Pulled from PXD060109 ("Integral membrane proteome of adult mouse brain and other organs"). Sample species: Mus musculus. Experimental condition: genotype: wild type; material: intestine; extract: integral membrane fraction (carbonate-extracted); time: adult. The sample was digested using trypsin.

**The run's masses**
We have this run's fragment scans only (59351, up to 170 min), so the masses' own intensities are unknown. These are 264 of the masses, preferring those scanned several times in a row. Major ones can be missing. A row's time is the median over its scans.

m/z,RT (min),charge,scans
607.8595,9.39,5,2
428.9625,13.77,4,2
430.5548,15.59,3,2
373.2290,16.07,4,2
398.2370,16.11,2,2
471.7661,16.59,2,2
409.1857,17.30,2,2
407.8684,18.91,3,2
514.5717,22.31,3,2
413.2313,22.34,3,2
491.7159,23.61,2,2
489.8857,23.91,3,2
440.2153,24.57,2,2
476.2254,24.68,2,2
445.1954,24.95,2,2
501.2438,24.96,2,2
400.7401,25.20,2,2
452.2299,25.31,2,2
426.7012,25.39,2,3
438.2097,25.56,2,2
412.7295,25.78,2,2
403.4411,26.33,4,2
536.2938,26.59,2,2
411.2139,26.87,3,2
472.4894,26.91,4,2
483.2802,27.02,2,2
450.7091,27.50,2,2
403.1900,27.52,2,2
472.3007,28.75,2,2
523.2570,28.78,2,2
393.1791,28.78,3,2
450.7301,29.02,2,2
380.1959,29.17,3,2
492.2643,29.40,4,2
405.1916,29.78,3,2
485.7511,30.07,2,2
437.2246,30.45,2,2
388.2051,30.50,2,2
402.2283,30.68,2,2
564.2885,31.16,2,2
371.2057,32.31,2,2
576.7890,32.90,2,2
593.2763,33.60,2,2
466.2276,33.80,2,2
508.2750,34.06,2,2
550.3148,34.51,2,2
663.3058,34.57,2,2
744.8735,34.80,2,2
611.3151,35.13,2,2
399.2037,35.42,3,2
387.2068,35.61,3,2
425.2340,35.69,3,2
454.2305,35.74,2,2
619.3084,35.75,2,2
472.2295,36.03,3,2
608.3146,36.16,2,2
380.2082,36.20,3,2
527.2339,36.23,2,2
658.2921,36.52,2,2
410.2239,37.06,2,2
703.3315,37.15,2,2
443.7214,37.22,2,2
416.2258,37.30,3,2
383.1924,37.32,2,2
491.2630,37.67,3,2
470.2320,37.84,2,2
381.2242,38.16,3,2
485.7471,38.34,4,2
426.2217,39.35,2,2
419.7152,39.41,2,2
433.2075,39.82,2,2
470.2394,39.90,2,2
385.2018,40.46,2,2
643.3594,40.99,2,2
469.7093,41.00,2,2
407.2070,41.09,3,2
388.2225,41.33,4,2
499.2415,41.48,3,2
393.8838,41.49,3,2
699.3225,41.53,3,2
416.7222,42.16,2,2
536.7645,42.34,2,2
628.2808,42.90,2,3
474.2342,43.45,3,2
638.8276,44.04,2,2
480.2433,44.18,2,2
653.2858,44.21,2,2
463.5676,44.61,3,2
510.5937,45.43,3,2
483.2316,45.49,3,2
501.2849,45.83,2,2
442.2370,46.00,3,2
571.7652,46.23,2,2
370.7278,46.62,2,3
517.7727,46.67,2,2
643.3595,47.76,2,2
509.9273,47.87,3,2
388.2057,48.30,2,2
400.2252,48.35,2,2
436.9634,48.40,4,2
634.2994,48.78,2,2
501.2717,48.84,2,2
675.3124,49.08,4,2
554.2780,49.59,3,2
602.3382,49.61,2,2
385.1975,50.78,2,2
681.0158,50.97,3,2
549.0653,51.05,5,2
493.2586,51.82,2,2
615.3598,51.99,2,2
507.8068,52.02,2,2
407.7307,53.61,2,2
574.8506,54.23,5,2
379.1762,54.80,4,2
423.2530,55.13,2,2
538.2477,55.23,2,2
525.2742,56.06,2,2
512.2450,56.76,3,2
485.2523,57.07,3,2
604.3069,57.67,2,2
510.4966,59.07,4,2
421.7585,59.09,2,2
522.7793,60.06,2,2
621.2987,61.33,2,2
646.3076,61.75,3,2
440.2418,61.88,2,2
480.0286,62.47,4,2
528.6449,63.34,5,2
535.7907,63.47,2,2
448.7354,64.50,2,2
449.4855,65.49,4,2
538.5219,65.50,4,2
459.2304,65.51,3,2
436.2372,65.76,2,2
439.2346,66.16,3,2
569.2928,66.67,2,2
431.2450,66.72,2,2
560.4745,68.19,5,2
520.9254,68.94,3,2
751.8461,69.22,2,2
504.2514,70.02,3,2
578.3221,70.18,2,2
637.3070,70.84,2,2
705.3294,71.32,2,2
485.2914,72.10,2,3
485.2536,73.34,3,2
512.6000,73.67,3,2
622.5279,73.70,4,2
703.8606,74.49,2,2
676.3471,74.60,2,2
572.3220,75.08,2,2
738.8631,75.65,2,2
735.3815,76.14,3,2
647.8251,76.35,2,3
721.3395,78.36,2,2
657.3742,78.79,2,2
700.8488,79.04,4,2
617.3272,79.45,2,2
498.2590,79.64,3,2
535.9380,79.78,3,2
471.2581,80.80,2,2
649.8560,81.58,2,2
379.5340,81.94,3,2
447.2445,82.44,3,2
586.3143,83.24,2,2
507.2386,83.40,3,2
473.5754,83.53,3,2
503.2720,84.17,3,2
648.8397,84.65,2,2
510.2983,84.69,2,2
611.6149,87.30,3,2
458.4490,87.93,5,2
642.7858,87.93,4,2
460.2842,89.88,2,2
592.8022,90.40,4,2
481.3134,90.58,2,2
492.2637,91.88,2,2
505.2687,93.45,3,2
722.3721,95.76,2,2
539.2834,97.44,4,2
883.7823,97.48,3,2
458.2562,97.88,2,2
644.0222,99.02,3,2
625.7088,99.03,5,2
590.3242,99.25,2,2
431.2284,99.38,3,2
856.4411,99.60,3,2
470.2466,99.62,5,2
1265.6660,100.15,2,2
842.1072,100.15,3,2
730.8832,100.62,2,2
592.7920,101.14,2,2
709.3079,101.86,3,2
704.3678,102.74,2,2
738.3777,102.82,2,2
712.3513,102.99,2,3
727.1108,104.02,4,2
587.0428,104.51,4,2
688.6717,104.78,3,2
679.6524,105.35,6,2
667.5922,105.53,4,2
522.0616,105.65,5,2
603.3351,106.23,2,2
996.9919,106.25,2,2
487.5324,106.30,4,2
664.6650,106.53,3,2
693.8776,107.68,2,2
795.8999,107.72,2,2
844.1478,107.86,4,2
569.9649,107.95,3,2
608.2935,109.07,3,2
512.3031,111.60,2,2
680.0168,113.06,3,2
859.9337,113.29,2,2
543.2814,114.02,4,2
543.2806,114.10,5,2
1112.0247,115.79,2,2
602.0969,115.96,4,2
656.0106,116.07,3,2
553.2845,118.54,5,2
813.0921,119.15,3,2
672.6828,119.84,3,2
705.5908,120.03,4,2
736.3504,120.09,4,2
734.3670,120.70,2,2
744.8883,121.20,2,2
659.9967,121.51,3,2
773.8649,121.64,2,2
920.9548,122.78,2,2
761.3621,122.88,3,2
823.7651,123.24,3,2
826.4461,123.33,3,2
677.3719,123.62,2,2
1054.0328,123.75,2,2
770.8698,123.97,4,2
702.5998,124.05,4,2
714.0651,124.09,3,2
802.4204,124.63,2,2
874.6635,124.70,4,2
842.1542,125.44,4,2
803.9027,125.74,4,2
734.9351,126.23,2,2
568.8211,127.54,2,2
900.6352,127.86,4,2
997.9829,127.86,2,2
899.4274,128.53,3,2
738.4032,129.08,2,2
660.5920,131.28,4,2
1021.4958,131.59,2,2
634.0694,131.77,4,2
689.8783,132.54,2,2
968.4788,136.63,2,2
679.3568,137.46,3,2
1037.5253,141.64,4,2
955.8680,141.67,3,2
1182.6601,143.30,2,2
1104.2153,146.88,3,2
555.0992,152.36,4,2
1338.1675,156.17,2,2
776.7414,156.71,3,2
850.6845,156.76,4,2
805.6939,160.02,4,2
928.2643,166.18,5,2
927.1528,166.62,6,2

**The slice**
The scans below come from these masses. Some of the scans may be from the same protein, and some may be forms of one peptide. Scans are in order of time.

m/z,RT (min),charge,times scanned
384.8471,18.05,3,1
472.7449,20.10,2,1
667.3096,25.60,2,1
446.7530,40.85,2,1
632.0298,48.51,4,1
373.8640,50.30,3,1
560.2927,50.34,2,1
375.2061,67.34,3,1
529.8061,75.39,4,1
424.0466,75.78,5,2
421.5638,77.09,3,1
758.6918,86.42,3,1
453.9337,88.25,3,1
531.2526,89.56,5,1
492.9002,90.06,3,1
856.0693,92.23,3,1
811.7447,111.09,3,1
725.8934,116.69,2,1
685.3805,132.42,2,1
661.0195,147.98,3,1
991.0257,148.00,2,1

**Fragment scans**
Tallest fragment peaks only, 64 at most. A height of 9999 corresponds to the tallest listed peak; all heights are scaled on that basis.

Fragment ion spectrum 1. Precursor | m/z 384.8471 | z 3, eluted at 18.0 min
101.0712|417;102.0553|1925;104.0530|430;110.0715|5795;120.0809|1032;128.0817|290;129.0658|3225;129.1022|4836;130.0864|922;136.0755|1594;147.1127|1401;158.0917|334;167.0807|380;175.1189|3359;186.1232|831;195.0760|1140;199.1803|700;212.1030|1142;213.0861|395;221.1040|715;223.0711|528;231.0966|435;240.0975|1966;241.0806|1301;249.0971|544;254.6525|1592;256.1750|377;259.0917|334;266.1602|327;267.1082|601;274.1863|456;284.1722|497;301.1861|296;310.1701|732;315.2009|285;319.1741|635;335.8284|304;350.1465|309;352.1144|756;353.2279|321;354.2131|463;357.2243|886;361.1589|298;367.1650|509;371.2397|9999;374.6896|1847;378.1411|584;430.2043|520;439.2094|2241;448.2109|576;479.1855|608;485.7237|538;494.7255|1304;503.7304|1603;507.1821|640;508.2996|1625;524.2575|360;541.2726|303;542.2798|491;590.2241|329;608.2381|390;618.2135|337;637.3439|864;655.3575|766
Suggested sequence: EQEEEHPVR - 0.99
Source protein: Bifunctional apoptosis regulator (Bfar, Q8R079)
Assignments: Q immonium = 101.0712 | a1 = 102.0553 | H immonium = 110.0715 | y1-NH3 = 158.0917 | y1 = 175.1189 | y3^2 = 186.1232 | internal EE-CO = 231.0966 | b2-H2O = 240.0975 | b2-NH3 = 241.0806 | internal EH-H2O = 249.0971 | y4^2 = 254.6525 | y2-H2O = 256.1750 | internal EE = 259.0917 | internal EH = 267.1082 | y2 = 274.1863 | y5-H2O^2 = 310.1701 | y5^2 = 319.1741 | y3-H2O = 353.2279 | y3-NH3 = 354.2131 | y3 = 371.2397 | y6-H2O^2 = 374.6896 | y7-H2O^2 = 439.2094 | y8-NH3^2 = 503.7304 | y4 = 508.2996 | y5 = 637.3439

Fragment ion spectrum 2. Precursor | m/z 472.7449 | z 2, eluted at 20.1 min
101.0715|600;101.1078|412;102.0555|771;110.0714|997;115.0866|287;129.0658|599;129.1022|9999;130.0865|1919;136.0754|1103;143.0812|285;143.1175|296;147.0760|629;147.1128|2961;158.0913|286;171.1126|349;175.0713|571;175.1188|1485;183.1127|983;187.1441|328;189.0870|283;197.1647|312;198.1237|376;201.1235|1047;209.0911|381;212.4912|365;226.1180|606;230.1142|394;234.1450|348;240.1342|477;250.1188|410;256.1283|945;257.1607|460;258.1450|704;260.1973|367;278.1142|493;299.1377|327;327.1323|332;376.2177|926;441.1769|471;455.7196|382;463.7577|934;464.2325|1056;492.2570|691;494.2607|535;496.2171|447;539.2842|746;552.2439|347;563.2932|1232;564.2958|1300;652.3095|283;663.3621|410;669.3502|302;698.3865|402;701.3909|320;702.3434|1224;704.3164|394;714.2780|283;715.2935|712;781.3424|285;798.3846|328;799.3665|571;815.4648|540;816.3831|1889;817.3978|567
Suggested sequence: KNYYTQK - 0.99
Source protein: Potassium channel TASK2 (Kcnk5, Q9JK62)
Assignments: Q immonium = 101.0715 | a1 = 101.1078 | y1-H2O = 129.1022 | y1-NH3 = 130.0865 | Y immonium = 136.0754 | y1 = 147.1128 | b2-NH3 = 226.1180 | y2-H2O = 257.1607 | y2-NH3 = 258.1450 | y3 = 376.2177 | internal NYY = 441.1769 | p-NH3^2 = 464.2325 | y4 = 539.2842 | b4-NH3 = 552.2439 | b5-H2O = 652.3095 | y5 = 702.3434 | b6-NH3 = 781.3424 | b6 = 798.3846 | y6-NH3 = 799.3665 | y6 = 816.3831

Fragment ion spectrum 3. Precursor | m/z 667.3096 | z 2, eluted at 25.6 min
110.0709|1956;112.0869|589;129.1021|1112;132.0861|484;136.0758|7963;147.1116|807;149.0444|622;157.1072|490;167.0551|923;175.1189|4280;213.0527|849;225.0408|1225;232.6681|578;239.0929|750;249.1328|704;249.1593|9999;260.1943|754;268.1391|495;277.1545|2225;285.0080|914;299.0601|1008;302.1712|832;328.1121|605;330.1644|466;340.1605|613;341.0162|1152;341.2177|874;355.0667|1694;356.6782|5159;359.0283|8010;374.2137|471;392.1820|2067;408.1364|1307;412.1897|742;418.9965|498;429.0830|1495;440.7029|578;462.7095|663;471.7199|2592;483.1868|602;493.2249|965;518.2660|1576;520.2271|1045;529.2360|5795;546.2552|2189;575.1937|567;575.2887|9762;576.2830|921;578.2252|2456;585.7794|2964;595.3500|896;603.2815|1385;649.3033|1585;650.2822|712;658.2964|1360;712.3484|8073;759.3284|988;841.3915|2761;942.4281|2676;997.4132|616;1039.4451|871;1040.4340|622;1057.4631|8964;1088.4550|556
Suggested sequence: YIDTEHGGSQAR - 0.99
Source protein: Protein transport protein Sec23A (Sec23a, Q01405)
Assignments: H immonium = 110.0709 | R-NH3 immonium = 112.0869 | Y immonium = 136.0758 | y1-H2O = 157.1072 | y1 = 175.1189 | a2 = 249.1593 | b2 = 277.1545 | internal IDT = 330.1644 | y7^2 = 356.6782 | y3 = 374.2137 | b3 = 392.1820 | y8-H2O^2 = 412.1897 | y9^2 = 471.7199 | b4 = 493.2249 | y5 = 518.2660 | y10-H2O^2 = 520.2271 | y10^2 = 529.2360 | y6 = 575.2887 | y11^2 = 585.7794 | p-H2O^2 = 658.2964 | y7 = 712.3484 | b6 = 759.3284 | y8 = 841.3915 | y9 = 942.4281 | y10-H2O = 1039.4451 | y10-NH3 = 1040.4340 | y10 = 1057.4631 | b10 = 1088.4550

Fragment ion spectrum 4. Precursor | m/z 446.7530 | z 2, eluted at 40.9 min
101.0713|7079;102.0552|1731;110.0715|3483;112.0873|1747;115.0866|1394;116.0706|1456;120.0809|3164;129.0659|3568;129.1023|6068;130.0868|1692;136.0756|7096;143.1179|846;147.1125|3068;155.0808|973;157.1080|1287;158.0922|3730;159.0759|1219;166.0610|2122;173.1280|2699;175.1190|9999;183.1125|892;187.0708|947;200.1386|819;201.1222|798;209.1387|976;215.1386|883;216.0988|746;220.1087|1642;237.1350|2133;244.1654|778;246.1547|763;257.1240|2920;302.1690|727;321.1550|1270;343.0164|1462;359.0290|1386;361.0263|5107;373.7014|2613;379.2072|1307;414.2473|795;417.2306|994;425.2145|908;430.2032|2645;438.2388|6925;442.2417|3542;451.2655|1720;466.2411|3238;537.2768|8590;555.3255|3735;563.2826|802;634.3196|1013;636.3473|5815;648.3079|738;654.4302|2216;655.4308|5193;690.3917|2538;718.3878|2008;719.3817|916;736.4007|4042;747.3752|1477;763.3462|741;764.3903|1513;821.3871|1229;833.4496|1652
Suggested sequence: RGVELYR - 0.98
Source protein: Guanine nucleotide-exchange factor SEC12 (Preb, Q9WUQ2)
Assignments: E immonium = 102.0552 | R-NH3 immonium = 112.0873 | Y immonium = 136.0756 | y1-H2O = 157.1080 | y1-NH3 = 158.0922 | y1 = 175.1190 | y2-NH3 = 321.1550 | a4 = 414.2473 | b4-NH3 = 425.2145 | p-NH3^2 = 438.2388 | b4 = 442.2417 | y3 = 451.2655 | b5 = 555.3255 | y4-NH3 = 563.2826 | a6 = 690.3917 | b6 = 718.3878 | y6 = 736.4007
Probable second peptide in the scan: GAQVASGFR/2 at m/z 446.73, with b2 = 129.0659 | b3 = 257.1240 | y3 = 379.2072 | y4 = 466.2411 | y5 = 537.2768 | y6 = 636.3473

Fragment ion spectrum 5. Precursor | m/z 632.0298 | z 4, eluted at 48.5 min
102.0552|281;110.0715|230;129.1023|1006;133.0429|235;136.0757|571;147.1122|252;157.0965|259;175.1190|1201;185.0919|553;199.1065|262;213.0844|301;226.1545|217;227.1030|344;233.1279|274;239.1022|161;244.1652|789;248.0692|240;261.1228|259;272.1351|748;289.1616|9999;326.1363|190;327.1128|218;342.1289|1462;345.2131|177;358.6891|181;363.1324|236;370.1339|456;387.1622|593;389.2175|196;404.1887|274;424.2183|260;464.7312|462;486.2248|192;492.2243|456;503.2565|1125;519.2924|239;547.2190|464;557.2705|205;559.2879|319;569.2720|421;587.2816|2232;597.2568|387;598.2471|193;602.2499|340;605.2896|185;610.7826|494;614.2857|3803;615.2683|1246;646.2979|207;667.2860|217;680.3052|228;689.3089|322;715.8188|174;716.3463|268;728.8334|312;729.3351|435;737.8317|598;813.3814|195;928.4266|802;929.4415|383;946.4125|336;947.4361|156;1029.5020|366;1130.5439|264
Suggested sequence: unknown

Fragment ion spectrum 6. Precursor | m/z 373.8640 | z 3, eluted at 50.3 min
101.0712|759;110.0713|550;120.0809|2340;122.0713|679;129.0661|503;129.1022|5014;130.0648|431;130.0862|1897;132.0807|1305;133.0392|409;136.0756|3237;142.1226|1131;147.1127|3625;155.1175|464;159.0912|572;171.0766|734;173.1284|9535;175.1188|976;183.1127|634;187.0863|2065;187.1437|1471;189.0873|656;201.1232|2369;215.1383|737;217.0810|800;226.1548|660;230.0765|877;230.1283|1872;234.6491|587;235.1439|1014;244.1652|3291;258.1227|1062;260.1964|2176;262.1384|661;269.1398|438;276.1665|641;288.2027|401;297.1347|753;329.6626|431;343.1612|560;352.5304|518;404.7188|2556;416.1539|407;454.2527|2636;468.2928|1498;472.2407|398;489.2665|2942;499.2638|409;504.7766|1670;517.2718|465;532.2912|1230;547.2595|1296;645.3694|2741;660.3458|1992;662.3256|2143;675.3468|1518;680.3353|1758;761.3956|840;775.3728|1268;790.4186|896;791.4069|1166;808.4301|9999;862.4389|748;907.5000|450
Suggested sequence: TDLFQRDPK - 0.90
Source protein: GPI-anchor transamidase (Pigk, Q9CXY9)
Assignments: Q immonium = 101.0712 | F immonium = 120.0809 | y1-H2O = 129.1022 | y1-NH3 = 130.0862 | y1 = 147.1127 | a2 = 189.0873 | b2 = 217.0810 | y2-H2O = 226.1548 | y2 = 244.1652 | b6 = 761.3956 | y6 = 790.4186

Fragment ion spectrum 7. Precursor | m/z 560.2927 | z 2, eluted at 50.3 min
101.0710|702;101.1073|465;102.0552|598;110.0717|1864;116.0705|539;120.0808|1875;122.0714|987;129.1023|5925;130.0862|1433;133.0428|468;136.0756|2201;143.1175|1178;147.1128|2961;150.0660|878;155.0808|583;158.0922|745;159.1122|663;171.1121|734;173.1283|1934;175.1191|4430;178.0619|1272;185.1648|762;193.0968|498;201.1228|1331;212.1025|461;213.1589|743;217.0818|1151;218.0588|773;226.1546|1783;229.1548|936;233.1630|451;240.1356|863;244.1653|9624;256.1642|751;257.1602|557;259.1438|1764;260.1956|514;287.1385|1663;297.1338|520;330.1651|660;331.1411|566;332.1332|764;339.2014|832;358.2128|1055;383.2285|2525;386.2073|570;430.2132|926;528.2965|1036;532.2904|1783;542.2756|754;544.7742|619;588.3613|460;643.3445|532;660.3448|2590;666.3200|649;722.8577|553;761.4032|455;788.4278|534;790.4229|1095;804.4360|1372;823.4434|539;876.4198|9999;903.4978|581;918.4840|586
Same neutral mass as scan 6, in a different charge state and at about the same time. Shared peaks include that scan's b2, y1, y2 and y6.
Suggested sequence: TDLFQRDPK - 0.99
Source protein: GPI-anchor transamidase (Pigk, Q9CXY9)
Assignments: Q immonium = 101.0710 | K immonium = 101.1073 | F immonium = 120.0808 | y1-H2O = 129.1023 | y1-NH3 = 130.0862 | y1 = 147.1128 | b2 = 217.0818 | y2-H2O = 226.1546 | y2 = 244.1653 | b3 = 330.1651 | y5 = 643.3445 | y6 = 790.4229 | b7 = 876.4198 | y7 = 903.4978

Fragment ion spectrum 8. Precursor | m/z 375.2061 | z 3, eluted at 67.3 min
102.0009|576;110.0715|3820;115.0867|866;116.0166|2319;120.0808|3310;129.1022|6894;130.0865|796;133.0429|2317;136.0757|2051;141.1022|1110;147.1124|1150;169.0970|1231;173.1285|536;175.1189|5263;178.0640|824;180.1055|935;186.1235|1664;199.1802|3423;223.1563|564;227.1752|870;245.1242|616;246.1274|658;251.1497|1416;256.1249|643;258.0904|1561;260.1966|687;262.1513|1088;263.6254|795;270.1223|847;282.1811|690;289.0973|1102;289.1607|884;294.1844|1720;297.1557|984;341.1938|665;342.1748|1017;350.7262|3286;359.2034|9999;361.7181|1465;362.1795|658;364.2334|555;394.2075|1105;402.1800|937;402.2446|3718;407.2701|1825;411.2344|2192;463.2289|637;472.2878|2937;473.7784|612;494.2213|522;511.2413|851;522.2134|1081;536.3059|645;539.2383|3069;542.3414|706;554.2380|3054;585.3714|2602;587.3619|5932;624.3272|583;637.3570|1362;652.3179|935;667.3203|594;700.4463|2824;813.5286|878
Suggested sequence: C(+57.02)QLHLLPSR - 0.99
Source protein: Guanine nucleotide-exchange factor SEC12 (Preb, Q9WUQ2)
Assignments: H immonium = 110.0715 | a1 = 133.0429 | y1 = 175.1189 | y3^2 = 180.1055 | y2-NH3 = 245.1242 | y2 = 262.1513 | b4^2 = 270.1223 | b2 = 289.0973 | y3-H2O = 341.1938 | y3-NH3 = 342.1748 | y3 = 359.2034 | y6^2 = 361.7181 | internal LHL = 364.2334 | b3 = 402.1800 | y4 = 472.2878 | y8-NH3^2 = 473.7784 | a4 = 511.2413 | b4-NH3 = 522.2134 | b4 = 539.2383 | y5 = 585.3714 | a5 = 624.3272 | b5 = 652.3179

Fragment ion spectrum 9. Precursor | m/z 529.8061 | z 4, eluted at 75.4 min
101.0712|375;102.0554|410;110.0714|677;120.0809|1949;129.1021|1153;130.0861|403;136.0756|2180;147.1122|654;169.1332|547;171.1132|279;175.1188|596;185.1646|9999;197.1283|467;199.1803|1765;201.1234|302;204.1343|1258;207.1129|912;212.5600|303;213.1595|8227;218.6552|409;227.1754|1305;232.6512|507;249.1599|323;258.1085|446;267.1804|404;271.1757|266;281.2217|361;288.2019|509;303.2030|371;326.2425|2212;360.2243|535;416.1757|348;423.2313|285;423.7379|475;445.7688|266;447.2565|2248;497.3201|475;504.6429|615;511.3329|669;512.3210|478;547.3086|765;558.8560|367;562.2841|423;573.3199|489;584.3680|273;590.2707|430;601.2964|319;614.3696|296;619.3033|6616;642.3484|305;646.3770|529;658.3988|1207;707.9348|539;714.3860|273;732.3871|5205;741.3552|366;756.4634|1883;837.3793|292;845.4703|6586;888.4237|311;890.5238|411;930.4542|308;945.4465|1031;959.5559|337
Suggested sequence: YAEQLPVAQIIHQKPKPR - 0.90
Source protein: GPI-anchor transamidase (Pigk, Q9CXY9)
Assignments: Q immonium = 101.0712 | E immonium = 102.0554 | H immonium = 110.0714 | Y immonium = 136.0756 | y1 = 175.1188 | a2 = 207.1129 | y4^2 = 249.1599 | y7^2 = 445.7688 | y4 = 497.3201 | y13^3 = 504.6429 | y9^2 = 558.8560 | y10-NH3^2 = 614.3696 | y11^2 = 658.3988 | y12^2 = 707.9348 | y13^2 = 756.4634 | y7 = 890.5238
Probable second peptide in the scan: VIILGDSGVGK/2 at m/z 529.32, with y1 = 147.1122 | y2 = 204.1343 | b2 = 213.1595 | y3 = 303.2030 | b3 = 326.2425 | y4 = 360.2243 | y5 = 447.2565 | y6 = 562.2841 | y7 = 619.3033 | y8 = 732.3871 | y9 = 845.4703

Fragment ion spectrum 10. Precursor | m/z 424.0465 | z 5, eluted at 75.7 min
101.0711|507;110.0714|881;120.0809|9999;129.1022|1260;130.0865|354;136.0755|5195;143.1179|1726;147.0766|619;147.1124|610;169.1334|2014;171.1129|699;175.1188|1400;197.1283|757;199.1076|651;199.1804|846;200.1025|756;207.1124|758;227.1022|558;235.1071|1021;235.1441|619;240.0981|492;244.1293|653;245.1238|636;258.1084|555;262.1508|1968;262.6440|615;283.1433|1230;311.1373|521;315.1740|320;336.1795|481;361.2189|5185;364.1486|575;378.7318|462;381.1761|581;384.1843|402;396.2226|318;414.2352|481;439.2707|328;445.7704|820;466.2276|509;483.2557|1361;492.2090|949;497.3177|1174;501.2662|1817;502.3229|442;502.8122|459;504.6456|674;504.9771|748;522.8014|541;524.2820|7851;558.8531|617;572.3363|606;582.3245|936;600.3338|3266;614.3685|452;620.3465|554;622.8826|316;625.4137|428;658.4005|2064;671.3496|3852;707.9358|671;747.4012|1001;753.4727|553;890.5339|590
Same neutral mass as scan 9, in a different charge state and at about the same time. Recurring here: that scan's y1, y4, y7, y7^2, y9^2, y11^2, y12^2 and y13^3.
Suggested sequence: YAEQLPVAQIIHQKPKPR - 0.99
Source protein: GPI-anchor transamidase (Pigk, Q9CXY9)
Assignments: Q immonium = 101.0711 | H immonium = 110.0714 | Y immonium = 136.0755 | y1 = 175.1188 | a2 = 207.1124 | b2 = 235.1071 | b3 = 364.1486 | internal PVAQ = 396.2226 | y11^3 = 439.2707 | y7^2 = 445.7704 | b4 = 492.2090 | y4 = 497.3177 | y13^3 = 504.6456 | y13^3 M+1 = 504.9771 | y9^2 = 558.8531 | y10-NH3^2 = 614.3685 | y10^2 = 622.8826 | y5 = 625.4137 | y11^2 = 658.4005 | y12^2 = 707.9358 | y6 = 753.4727 | y7 = 890.5339
Probable second peptide in the scan: KDAVSVFYVSR/3 at m/z 424.23, with b2 = 244.1293 | y2 = 262.1508 | y3 = 361.2189 | b4 = 414.2352 | b5 = 501.2662 | y4 = 524.2820 | b6 = 600.3338 | y5 = 671.3496 | b7 = 747.4012

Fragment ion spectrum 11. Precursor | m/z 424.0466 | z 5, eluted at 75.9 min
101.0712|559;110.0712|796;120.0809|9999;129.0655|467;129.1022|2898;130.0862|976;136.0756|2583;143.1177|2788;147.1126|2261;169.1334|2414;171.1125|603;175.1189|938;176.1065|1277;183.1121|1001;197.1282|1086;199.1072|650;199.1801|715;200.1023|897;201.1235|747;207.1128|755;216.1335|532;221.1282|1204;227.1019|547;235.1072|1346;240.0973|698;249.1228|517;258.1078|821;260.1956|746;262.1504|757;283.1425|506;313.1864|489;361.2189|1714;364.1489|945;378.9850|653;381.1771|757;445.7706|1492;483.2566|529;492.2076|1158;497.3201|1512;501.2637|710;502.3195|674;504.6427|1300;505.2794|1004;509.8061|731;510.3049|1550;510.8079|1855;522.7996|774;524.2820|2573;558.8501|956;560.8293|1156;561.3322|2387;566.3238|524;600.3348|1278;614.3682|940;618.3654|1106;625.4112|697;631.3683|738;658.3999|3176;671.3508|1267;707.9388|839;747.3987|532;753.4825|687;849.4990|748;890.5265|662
The same precursor as scan 10 and at about the same time. Recurring here: that scan's y5, y6, y7, y7^2, y9^2, y11^2, y12^2 and y13^3.
Suggested sequence: YAEQLPVAQIIHQKPKPR - 0.99
Source protein: GPI-anchor transamidase (Pigk, Q9CXY9)
Assignments: Q immonium = 101.0712 | H immonium = 110.0712 | Y immonium = 136.0756 | y1 = 175.1189 | a2 = 207.1128 | b2 = 235.1072 | internal AQI = 313.1864 | b3 = 364.1489 | y7^2 = 445.7706 | b4 = 492.2076 | y4 = 497.3201 | y8^2 = 502.3195 | y13^3 = 504.6427 | y9^2 = 558.8501 | y10-NH3^2 = 614.3682 | y5 = 625.4112 | y11^2 = 658.3999 | y12^2 = 707.9388 | y6 = 753.4825 | y7 = 890.5265
Probable second peptide in the scan: KDAVSVFYVSR/3 at m/z 424.23, with y2 = 262.1504 | y3 = 361.2189 | b5 = 501.2637 | y4 = 524.2820 | b6 = 600.3348 | y5 = 671.3508 | b7 = 747.3987

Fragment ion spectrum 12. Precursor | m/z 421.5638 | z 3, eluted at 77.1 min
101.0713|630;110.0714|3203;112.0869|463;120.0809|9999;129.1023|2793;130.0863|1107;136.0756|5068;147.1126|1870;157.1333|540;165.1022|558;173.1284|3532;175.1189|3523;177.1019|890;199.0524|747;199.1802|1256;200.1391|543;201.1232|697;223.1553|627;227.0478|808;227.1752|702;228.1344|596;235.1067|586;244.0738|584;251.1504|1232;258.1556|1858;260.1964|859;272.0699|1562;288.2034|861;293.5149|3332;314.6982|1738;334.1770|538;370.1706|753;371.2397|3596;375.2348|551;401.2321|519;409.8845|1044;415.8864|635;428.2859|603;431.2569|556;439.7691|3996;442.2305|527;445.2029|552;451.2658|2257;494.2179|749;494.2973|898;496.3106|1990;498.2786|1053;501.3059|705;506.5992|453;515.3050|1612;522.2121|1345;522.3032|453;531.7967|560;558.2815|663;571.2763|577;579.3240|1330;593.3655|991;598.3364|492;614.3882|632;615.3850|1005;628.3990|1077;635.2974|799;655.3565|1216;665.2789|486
Suggested sequence: C(+57.02)Q(-17.03)LHLLPSRR - 0.90
Source protein: Guanine nucleotide-exchange factor SEC12 (Preb, Q9WUQ2)
Assignments: H immonium = 110.0714 | R-NH3 immonium = 112.0869 | y1 = 175.1189 | a2 = 244.0738 | y4^2 = 258.1556 | b2 = 272.0699 | y7^3 = 293.5149 | y5^2 = 314.6982 | y6^2 = 371.2397 | p-NH3^3 = 415.8864 | y7-NH3^2 = 431.2569 | y7^2 = 439.7691 | a4 = 494.2179 | y8^2 = 496.3106 | y4-NH3 = 498.2786 | y4 = 515.3050 | b4 = 522.2121 | b5 = 635.2974

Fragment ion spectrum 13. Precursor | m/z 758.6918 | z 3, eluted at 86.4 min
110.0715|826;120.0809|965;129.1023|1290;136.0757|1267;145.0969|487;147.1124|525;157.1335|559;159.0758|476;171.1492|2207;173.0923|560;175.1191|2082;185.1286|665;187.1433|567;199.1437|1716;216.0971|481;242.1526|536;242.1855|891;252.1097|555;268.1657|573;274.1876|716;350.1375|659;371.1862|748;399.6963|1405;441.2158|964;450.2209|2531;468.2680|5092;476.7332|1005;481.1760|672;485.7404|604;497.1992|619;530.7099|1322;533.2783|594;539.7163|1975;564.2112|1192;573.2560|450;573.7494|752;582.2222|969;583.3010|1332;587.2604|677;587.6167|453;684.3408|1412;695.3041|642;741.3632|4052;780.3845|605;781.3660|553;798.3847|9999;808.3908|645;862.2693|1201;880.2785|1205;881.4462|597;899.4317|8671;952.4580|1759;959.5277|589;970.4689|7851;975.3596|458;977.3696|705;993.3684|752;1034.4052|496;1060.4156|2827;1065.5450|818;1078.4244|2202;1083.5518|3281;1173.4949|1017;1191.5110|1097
Suggested sequence: VVC(+47.98)FNHDNTLLATGGTDGHVR - 0.90
Source protein: Guanine nucleotide-exchange factor SEC12 (Preb, Q9WUQ2)
Assignments: H immonium = 110.0715 | F immonium = 120.0809 | internal AT-CO = 145.0969 | internal LA-CO = 157.1335 | internal TG = 159.0758 | a2 = 171.1492 | internal AT = 173.0923 | y1 = 175.1191 | internal LA = 185.1286 | b2 = 199.1437 | internal NT = 216.0971 | internal NH = 252.1097 | y2 = 274.1876 | b3 = 350.1375 | y7^2 = 371.1862 | y8^2 = 399.6963 | y9-H2O^2 = 441.2158 | y9^2 = 450.2209 | y4 = 468.2680 | y10-H2O^2 = 476.7332 | internal NHDN = 481.1760 | y10^2 = 485.7404 | b9-H2O^2 = 530.7099 | y11-H2O^2 = 533.2783 | b9^2 = 539.7163 | y6 = 684.3408 | y7 = 741.3632 | y8-NH3 = 781.3660 | y8 = 798.3847 | y9 = 899.4317 | y10-H2O = 952.4580 | y10 = 970.4689 | b8 = 977.3696 | b9-H2O = 1060.4156 | y11-H2O = 1065.5450 | b9 = 1078.4244 | y11 = 1083.5518 | b10-H2O = 1173.4949 | b10 = 1191.5110

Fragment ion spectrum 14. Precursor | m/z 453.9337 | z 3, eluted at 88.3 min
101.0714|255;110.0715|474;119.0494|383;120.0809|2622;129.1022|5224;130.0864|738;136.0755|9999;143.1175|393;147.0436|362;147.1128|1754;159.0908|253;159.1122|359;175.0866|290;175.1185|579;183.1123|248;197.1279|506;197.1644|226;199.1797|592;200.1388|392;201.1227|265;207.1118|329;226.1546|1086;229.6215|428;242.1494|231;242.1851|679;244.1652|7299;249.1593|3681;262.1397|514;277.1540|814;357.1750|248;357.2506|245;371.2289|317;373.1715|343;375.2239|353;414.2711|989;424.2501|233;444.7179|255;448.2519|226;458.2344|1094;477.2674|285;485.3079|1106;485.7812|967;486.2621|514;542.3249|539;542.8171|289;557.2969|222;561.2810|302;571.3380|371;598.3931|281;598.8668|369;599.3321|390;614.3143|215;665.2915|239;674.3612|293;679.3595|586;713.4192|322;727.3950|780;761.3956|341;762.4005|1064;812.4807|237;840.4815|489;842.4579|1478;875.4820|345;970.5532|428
Suggested sequence: YLLKEDLAGIPK - 0.99
Source protein: Fatty acyl-CoA reductase 2 (Far2, Q7TNT2)
Assignments: y1-H2O = 129.1022 | y1-NH3 = 130.0864 | Y immonium = 136.0755 | y1 = 147.1128 | y2-H2O = 226.1546 | internal LAG = 242.1494 | internal LK = 242.1851 | y2 = 244.1652 | a2 = 249.1593 | b2 = 277.1540 | internal DLAG = 357.1750 | y3 = 357.2506 | internal LKE = 371.2289 | internal KED = 373.1715 | y4 = 414.2711 | y9-NH3^2 = 477.2674 | y5 = 485.3079 | y9^2 = 485.7812 | y10^2 = 542.3249 | y6 = 598.3931 | y11^2 = 598.8668 | y7 = 713.4192 | b6 = 762.4005 | y8 = 842.4579 | b7 = 875.4820 | y9 = 970.5532

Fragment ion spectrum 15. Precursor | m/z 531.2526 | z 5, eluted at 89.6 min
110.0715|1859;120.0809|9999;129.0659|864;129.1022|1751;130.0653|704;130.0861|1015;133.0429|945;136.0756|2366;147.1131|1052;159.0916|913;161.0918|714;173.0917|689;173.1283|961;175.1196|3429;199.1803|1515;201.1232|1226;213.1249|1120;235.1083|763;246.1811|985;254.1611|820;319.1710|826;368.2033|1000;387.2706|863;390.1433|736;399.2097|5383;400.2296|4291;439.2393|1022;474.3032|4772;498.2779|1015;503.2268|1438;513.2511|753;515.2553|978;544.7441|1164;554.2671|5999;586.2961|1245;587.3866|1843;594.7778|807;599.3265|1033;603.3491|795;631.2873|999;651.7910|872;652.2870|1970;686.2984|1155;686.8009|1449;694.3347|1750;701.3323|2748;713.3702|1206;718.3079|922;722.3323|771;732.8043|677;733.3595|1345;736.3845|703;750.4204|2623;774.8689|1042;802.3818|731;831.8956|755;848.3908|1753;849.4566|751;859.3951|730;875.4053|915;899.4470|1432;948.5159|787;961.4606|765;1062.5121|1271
Suggested sequence: RPNADFTTSNFTTHYWNTVSHR - 0.99
Source protein: Fatty acyl-CoA reductase 2 (Far2, Q7TNT2)
Assignments: H immonium = 110.0715 | F immonium = 120.0809 | Y immonium = 136.0756 | W immonium = 159.0916 | internal TV-CO = 173.1283 | y1 = 175.1196 | internal TV = 201.1232 | b2 = 254.1611 | b3 = 368.2033 | y3 = 399.2097 | b4 = 439.2393 | y4 = 498.2779 | internal TTHY = 503.2268 | b5 = 554.2671 | y5 = 599.3265 | b6 = 701.3323 | y6 = 713.3702 | y12^2 = 774.8689 | b7 = 802.3818 | y13^2 = 831.8956 | y14^2 = 875.4053 | y7 = 899.4470 | y8 = 1062.5121

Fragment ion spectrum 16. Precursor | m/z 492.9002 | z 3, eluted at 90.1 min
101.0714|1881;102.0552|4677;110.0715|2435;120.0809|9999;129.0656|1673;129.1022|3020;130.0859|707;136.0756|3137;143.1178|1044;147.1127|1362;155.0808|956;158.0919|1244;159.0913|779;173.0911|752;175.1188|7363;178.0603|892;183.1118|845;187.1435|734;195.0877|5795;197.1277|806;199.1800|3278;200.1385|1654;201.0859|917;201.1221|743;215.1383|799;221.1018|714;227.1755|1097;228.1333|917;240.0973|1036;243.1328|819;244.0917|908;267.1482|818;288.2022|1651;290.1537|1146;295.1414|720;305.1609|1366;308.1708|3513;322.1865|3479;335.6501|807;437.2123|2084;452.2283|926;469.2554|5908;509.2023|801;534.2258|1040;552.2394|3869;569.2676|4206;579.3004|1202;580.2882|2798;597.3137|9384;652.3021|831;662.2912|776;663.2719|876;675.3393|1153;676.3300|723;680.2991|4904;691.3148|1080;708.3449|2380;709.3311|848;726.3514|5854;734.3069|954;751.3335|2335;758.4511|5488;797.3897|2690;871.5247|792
Suggested sequence: GHIEDQAEQFFR - 0.99
Source protein: GPI-anchor transamidase (Pigk, Q9CXY9)
Assignments: Q immonium = 101.0714 | E immonium = 102.0552 | H immonium = 110.0715 | F immonium = 120.0809 | y1-NH3 = 158.0919 | internal AE-CO = 173.0911 | y1 = 175.1188 | b2 = 195.0877 | internal AE = 201.0859 | internal IE-CO = 215.1383 | internal IE = 243.1328 | internal DQ = 244.0917 | internal FF-CO = 267.1482 | internal FF = 295.1414 | y2-NH3 = 305.1609 | b3 = 308.1708 | y2 = 322.1865 | b4 = 437.2123 | y3-NH3 = 452.2283 | y3 = 469.2554 | b5-H2O = 534.2258 | b5 = 552.2394 | y4-H2O = 579.3004 | y4-NH3 = 580.2882 | y4 = 597.3137 | a6 = 652.3021 | b6-H2O = 662.2912 | b6-NH3 = 663.2719 | b6 = 680.2991 | y5-H2O = 708.3449 | y5-NH3 = 709.3311 | y5 = 726.3514 | b7-NH3 = 734.3069 | b7 = 751.3335 | y6 = 797.3897

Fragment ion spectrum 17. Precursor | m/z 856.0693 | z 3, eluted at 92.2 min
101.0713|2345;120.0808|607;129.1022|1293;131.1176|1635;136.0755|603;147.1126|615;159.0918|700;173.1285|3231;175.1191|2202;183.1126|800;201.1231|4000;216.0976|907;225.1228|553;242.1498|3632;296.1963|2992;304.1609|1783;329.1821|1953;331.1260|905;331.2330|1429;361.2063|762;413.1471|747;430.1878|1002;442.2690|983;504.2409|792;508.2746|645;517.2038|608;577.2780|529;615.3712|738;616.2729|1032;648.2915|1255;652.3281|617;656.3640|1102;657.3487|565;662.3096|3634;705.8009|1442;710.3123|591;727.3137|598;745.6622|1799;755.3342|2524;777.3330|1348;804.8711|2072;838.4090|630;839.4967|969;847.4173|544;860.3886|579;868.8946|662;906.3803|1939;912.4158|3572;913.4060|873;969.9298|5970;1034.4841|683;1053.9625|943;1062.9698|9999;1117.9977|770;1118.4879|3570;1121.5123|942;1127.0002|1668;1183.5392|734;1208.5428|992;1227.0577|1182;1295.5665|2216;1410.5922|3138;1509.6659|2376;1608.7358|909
Suggested sequence: ISLQWDSQVVDSSSKEDGTAEER - 0.99
Source protein: GPI-anchor transamidase (Pigk, Q9CXY9)
Assignments: Q immonium = 101.0713 | W immonium = 159.0918 | a2 = 173.1285 | y1 = 175.1191 | b2-H2O = 183.1126 | b2 = 201.1231 | internal SQ = 216.0976 | internal LQ = 242.1498 | b3-H2O = 296.1963 | y2 = 304.1609 | internal SLQ = 329.1821 | internal DSQ = 331.1260 | b4 = 442.2690 | y4 = 504.2409 | internal QWDS = 517.2038 | y12^2 = 648.2915 | y6 = 662.3096 | y13^2 = 705.8009 | y14^2 = 755.3342 | y7 = 777.3330 | y15^2 = 804.8711 | y16-NH3^2 = 860.3886 | y16^2 = 868.8946 | y8 = 906.3803 | y17^2 = 912.4158 | y18^2 = 969.9298 | y9 = 1034.4841 | y19-H2O^2 = 1053.9625 | y19^2 = 1062.9698 | y20-H2O^2 = 1117.9977 | y20-NH3^2 = 1118.4879 | y10 = 1121.5123 | y20^2 = 1127.0002 | y21^2 = 1183.5392 | y11 = 1208.5428 | y22^2 = 1227.0577 | y12 = 1295.5665 | y13 = 1410.5922 | y14 = 1509.6659 | y15 = 1608.7358

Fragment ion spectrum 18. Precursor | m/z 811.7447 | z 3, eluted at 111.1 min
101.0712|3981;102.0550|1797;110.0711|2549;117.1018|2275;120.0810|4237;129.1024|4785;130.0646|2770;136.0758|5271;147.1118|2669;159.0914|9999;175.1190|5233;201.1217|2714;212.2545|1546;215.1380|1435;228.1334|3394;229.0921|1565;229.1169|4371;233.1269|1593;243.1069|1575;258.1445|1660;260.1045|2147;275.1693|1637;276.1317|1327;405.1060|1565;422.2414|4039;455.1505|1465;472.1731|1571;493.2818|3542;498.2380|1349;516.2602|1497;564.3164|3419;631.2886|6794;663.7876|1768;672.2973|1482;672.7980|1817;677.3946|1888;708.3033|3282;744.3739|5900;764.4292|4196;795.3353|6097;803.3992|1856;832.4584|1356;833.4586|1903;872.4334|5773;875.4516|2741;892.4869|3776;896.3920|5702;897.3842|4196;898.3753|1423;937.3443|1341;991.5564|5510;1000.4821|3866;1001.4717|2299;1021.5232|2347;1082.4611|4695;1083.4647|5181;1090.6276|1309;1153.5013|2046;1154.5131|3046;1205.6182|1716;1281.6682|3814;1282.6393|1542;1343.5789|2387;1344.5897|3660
Suggested sequence: MRVEDIQQNNDVVQSLAAFQK - 0.99
Source protein: Bifunctional apoptosis regulator (Bfar, Q8R079)
Assignments: Q immonium = 101.0712 | E immonium = 102.0550 | F immonium = 120.0810 | y1-H2O = 129.1024 | y1 = 147.1118 | y2-NH3 = 258.1445 | y2 = 275.1693 | y3 = 422.2414 | y4 = 493.2818 | b4 = 516.2602 | y5 = 564.3164 | b5 = 631.2886 | b11-NH3^2 = 663.7876 | b11^2 = 672.2973 | b11^2 M+1 = 672.7980 | y6 = 677.3946 | b6 = 744.3739 | y7 = 764.4292 | b7 = 872.4334 | y8-NH3 = 875.4516 | y8 = 892.4869 | y9 = 991.5564 | b8 = 1000.4821 | y10 = 1090.6276 | b11 = 1343.5789 | b11 M+1 = 1344.5897

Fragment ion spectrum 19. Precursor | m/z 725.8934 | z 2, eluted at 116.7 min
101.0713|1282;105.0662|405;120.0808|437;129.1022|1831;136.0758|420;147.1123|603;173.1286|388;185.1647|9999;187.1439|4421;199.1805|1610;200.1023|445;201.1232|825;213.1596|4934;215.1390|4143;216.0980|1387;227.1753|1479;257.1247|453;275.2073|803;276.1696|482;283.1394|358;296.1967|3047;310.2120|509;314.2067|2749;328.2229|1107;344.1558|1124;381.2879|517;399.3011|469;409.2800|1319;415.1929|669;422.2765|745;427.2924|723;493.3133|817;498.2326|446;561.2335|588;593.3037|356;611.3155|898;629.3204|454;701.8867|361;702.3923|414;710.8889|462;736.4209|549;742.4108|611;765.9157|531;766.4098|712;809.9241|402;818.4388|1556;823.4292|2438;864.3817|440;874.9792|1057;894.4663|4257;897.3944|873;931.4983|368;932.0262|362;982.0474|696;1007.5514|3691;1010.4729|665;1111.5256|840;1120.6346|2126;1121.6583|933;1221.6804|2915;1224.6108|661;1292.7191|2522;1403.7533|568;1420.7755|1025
Suggested sequence: LLLTLTEEEFSR - 0.90
Source protein: Bifunctional apoptosis regulator (Bfar, Q8R079)
Assignments: F immonium = 120.0808 | a2 = 199.1805 | b2 = 227.1753 | y7 = 897.3944 | y8 = 1010.4729 | y9 = 1111.5256 | y10 = 1224.6108
Probable second peptide in the scan: LVTLISQQATLLASNEAFKK/3 at m/z 725.75, with y1 = 147.1123 | b2 = 213.1596 | y2 = 275.2073 | b3 = 314.2067 | y3 = 422.2765 | b4 = 427.2924 | y4 = 493.3133 | y7 = 823.4292 | y8 = 894.4663 | y9 = 1007.5514 | y10 = 1120.6346 | y11 = 1221.6804 | y12 = 1292.7191 | y13 = 1420.7755

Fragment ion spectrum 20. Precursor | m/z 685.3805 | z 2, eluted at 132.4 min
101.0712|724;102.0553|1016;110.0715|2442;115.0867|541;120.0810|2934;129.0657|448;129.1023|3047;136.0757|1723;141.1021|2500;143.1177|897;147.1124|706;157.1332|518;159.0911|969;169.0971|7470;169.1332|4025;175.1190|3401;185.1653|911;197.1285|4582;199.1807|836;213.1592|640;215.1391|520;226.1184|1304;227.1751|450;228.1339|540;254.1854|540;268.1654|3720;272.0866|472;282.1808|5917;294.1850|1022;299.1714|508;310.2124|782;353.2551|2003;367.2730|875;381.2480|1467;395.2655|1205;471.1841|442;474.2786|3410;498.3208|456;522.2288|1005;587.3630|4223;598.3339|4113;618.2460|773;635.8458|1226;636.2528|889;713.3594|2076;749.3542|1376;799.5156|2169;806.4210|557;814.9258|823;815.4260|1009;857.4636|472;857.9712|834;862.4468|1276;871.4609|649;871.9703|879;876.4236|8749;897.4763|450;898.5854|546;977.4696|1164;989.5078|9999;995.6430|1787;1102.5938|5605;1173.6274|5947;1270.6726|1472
Suggested sequence: VPAIIYDFYLR - 0.99
Source protein: Fatty acyl-CoA reductase 2 (Far2, Q7TNT2)
Assignments: F immonium = 120.0810 | Y immonium = 136.0757 | internal PA-CO = 141.1021 | internal PA = 169.0971 | a2 = 169.1332 | y1 = 175.1190 | b2 = 197.1285 | internal II-CO = 199.1807 | internal II = 227.1751 | b3 = 268.1654 | internal PAI = 282.1808 | a4 = 353.2551 | b4 = 381.2480 | internal PAII = 395.2655 | y4 = 598.3339 | y10^2 = 635.8458 | y5 = 713.3594 | y6 = 876.4236 | y7 = 989.5078 | y8 = 1102.5938 | y9 = 1173.6274 | y10 = 1270.6726

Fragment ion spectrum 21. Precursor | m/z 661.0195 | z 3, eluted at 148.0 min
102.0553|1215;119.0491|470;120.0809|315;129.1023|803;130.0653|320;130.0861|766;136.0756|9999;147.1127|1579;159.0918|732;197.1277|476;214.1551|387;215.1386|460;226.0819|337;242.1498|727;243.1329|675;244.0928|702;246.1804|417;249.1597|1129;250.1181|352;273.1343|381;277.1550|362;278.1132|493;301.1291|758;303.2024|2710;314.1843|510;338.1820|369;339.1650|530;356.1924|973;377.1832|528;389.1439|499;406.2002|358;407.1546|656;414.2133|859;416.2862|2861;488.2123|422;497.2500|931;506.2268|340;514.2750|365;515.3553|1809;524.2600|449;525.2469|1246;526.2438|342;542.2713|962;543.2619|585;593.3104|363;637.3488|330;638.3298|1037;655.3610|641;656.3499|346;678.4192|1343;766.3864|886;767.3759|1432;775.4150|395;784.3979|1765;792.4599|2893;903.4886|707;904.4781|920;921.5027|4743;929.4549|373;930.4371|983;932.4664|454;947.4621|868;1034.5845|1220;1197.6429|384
Suggested sequence: QLNWLEYIENYVLGVK - 0.99
Source protein: Fatty acyl-CoA reductase 2 (Far2, Q7TNT2)
Assignments: E immonium = 102.0553 | y1-H2O = 129.1023 | y1-NH3 = 130.0861 | Y immonium = 136.0756 | y1 = 147.1127 | W immonium = 159.0918 | a2 = 214.1551 | internal LE-CO = 215.1386 | internal EN-H2O = 226.0819 | b2 = 242.1498 | internal LE = 243.1329 | internal EN = 244.0928 | y2 = 246.1804 | internal YI-CO = 249.1597 | internal NY-CO = 250.1181 | internal NW-CO = 273.1343 | internal YI = 277.1550 | internal NY = 278.1132 | internal NW = 301.1291 | y3 = 303.2024 | b3-H2O = 338.1820 | b3-NH3 = 339.1650 | b3 = 356.1924 | internal NYV = 377.1832 | internal ENY-H2O = 389.1439 | internal LEY = 406.2002 | internal ENY = 407.1546 | internal LNW = 414.2133 | y4 = 416.2862 | internal ENYV = 506.2268 | a4 = 514.2750 | y5 = 515.3553 | b4-H2O = 524.2600 | b4-NH3 = 525.2469 | b4 = 542.2713 | b5-H2O = 637.3488 | b5-NH3 = 638.3298 | b5 = 655.3610 | y6 = 678.4192 | b6-H2O = 766.3864 | b6-NH3 = 767.3759 | b6 = 784.3979 | y7 = 792.4599 | y8-H2O = 903.4886 | y8-NH3 = 904.4781 | y8 = 921.5027 | b7-H2O = 929.4549 | b7-NH3 = 930.4371 | b7 = 947.4621 | y9 = 1034.5845 | y10 = 1197.6429

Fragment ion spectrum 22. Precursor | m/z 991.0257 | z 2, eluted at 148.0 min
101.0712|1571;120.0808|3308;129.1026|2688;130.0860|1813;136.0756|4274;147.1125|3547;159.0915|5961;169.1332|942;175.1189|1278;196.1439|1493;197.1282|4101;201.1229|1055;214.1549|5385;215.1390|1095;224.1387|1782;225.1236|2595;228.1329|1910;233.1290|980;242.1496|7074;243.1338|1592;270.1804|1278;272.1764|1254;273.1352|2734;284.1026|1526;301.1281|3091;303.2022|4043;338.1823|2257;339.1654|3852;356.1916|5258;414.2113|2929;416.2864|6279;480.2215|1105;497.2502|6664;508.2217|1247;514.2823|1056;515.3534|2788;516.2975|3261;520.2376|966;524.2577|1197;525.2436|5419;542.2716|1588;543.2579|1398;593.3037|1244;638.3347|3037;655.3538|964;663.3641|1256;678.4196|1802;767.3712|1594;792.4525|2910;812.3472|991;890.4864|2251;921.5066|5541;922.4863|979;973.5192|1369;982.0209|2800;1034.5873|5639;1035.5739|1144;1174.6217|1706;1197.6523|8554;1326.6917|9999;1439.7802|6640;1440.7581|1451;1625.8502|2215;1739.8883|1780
The same neutral mass as scan 21, in a different charge state and at about the same time. Shared peaks include scan 21's y3, y4, y5, y6, y7, y8, y9 and y10.
Suggested sequence: QLNWLEYIENYVLGVK - 0.99
Source protein: Fatty acyl-CoA reductase 2 (Far2, Q7TNT2)
Assignments: a1 = 101.0712 | y1-H2O = 129.1026 | y1-NH3 = 130.0860 | Y immonium = 136.0756 | y1 = 147.1125 | W immonium = 159.0915 | a2 = 214.1549 | internal LE-CO = 215.1390 | b2-H2O = 224.1387 | b2-NH3 = 225.1236 | internal LN = 228.1329 | b2 = 242.1496 | internal LE = 243.1338 | internal VLG = 270.1804 | internal NW-CO = 273.1352 | internal NW = 301.1281 | y3 = 303.2022 | b3-H2O = 338.1823 | b3-NH3 = 339.1654 | b3 = 356.1916 | internal LNW = 414.2113 | y4 = 416.2864 | y5 = 515.3534 | internal YIEN = 520.2376 | b4-H2O = 524.2577 | b4-NH3 = 525.2436 | b4 = 542.2716 | internal NWLE = 543.2579 | b5-NH3 = 638.3347 | b5 = 655.3538 | y6 = 678.4196 | b6-NH3 = 767.3712 | y7 = 792.4525 | y8 = 921.5066 | p-H2O^2 = 982.0209 | y9 = 1034.5873 | y10 = 1197.6523 | y11 = 1326.6917 | y12 = 1439.7802 | y13 = 1625.8502 | y14 = 1739.8883

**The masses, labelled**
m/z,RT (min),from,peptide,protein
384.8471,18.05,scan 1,EQEEEHPVR,Bfar
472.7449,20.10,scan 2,KNYYTQK,Kcnk5
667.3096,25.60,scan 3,YIDTEHGGSQAR,Sec23a
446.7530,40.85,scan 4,RGVELYR,Preb
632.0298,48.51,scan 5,unknown,-
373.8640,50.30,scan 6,TDLFQRDPK,Pigk
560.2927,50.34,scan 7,TDLFQRDPK,Pigk
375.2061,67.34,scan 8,C(+57.02)QLHLLPSR,Preb
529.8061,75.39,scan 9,YAEQLPVAQIIHQKPKPR,Pigk
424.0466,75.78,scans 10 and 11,YAEQLPVAQIIHQKPKPR,Pigk
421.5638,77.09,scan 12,C(+57.02)Q(-17.03)LHLLPSRR,Preb
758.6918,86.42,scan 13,VVC(+47.98)FNHDNTLLATGGTDGHVR,Preb
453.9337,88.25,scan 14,YLLKEDLAGIPK,Far2
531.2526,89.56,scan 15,RPNADFTTSNFTTHYWNTVSHR,Far2
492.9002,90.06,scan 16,GHIEDQAEQFFR,Pigk
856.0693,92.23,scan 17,ISLQWDSQVVDSSSKEDGTAEER,Pigk
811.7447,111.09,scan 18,MRVEDIQQNNDVVQSLAAFQK,Bfar
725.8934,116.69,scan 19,LLLTLTEEEFSR,Bfar
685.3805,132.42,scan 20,VPAIIYDFYLR,Far2
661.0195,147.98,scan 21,QLNWLEYIENYVLGVK,Far2
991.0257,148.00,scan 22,QLNWLEYIENYVLGVK,Far2

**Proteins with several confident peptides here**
- Scans 1, 18 and 19: 3 peptides of Bifunctional apoptosis regulator (Bfar, Q8R079). These scans cover residues 13-21, 101-121 and 214-225 of its 450 residues.
- Scans 4, 8, 12 and 13: 4 peptides of Guanine nucleotide-exchange factor SEC12 (Preb, Q9WUQ2). These scans cover residues 5-11, 159-179 and 378-387 of its 417 residues.
- Scans 6, 7, 9, 10, 11, 16 and 17: 4 peptides of GPI-anchor transamidase (Pigk, Q9CXY9). These scans cover residues 28-39, 288-296, 317-339 and 345-362 of its 395 residues.
- Scans 14, 15, 20, 21 and 22: 4 peptides of Fatty acyl-CoA reductase 2 (Far2, Q7TNT2). These scans cover residues 337-369, 427-442 and 444-455 of its 515 residues.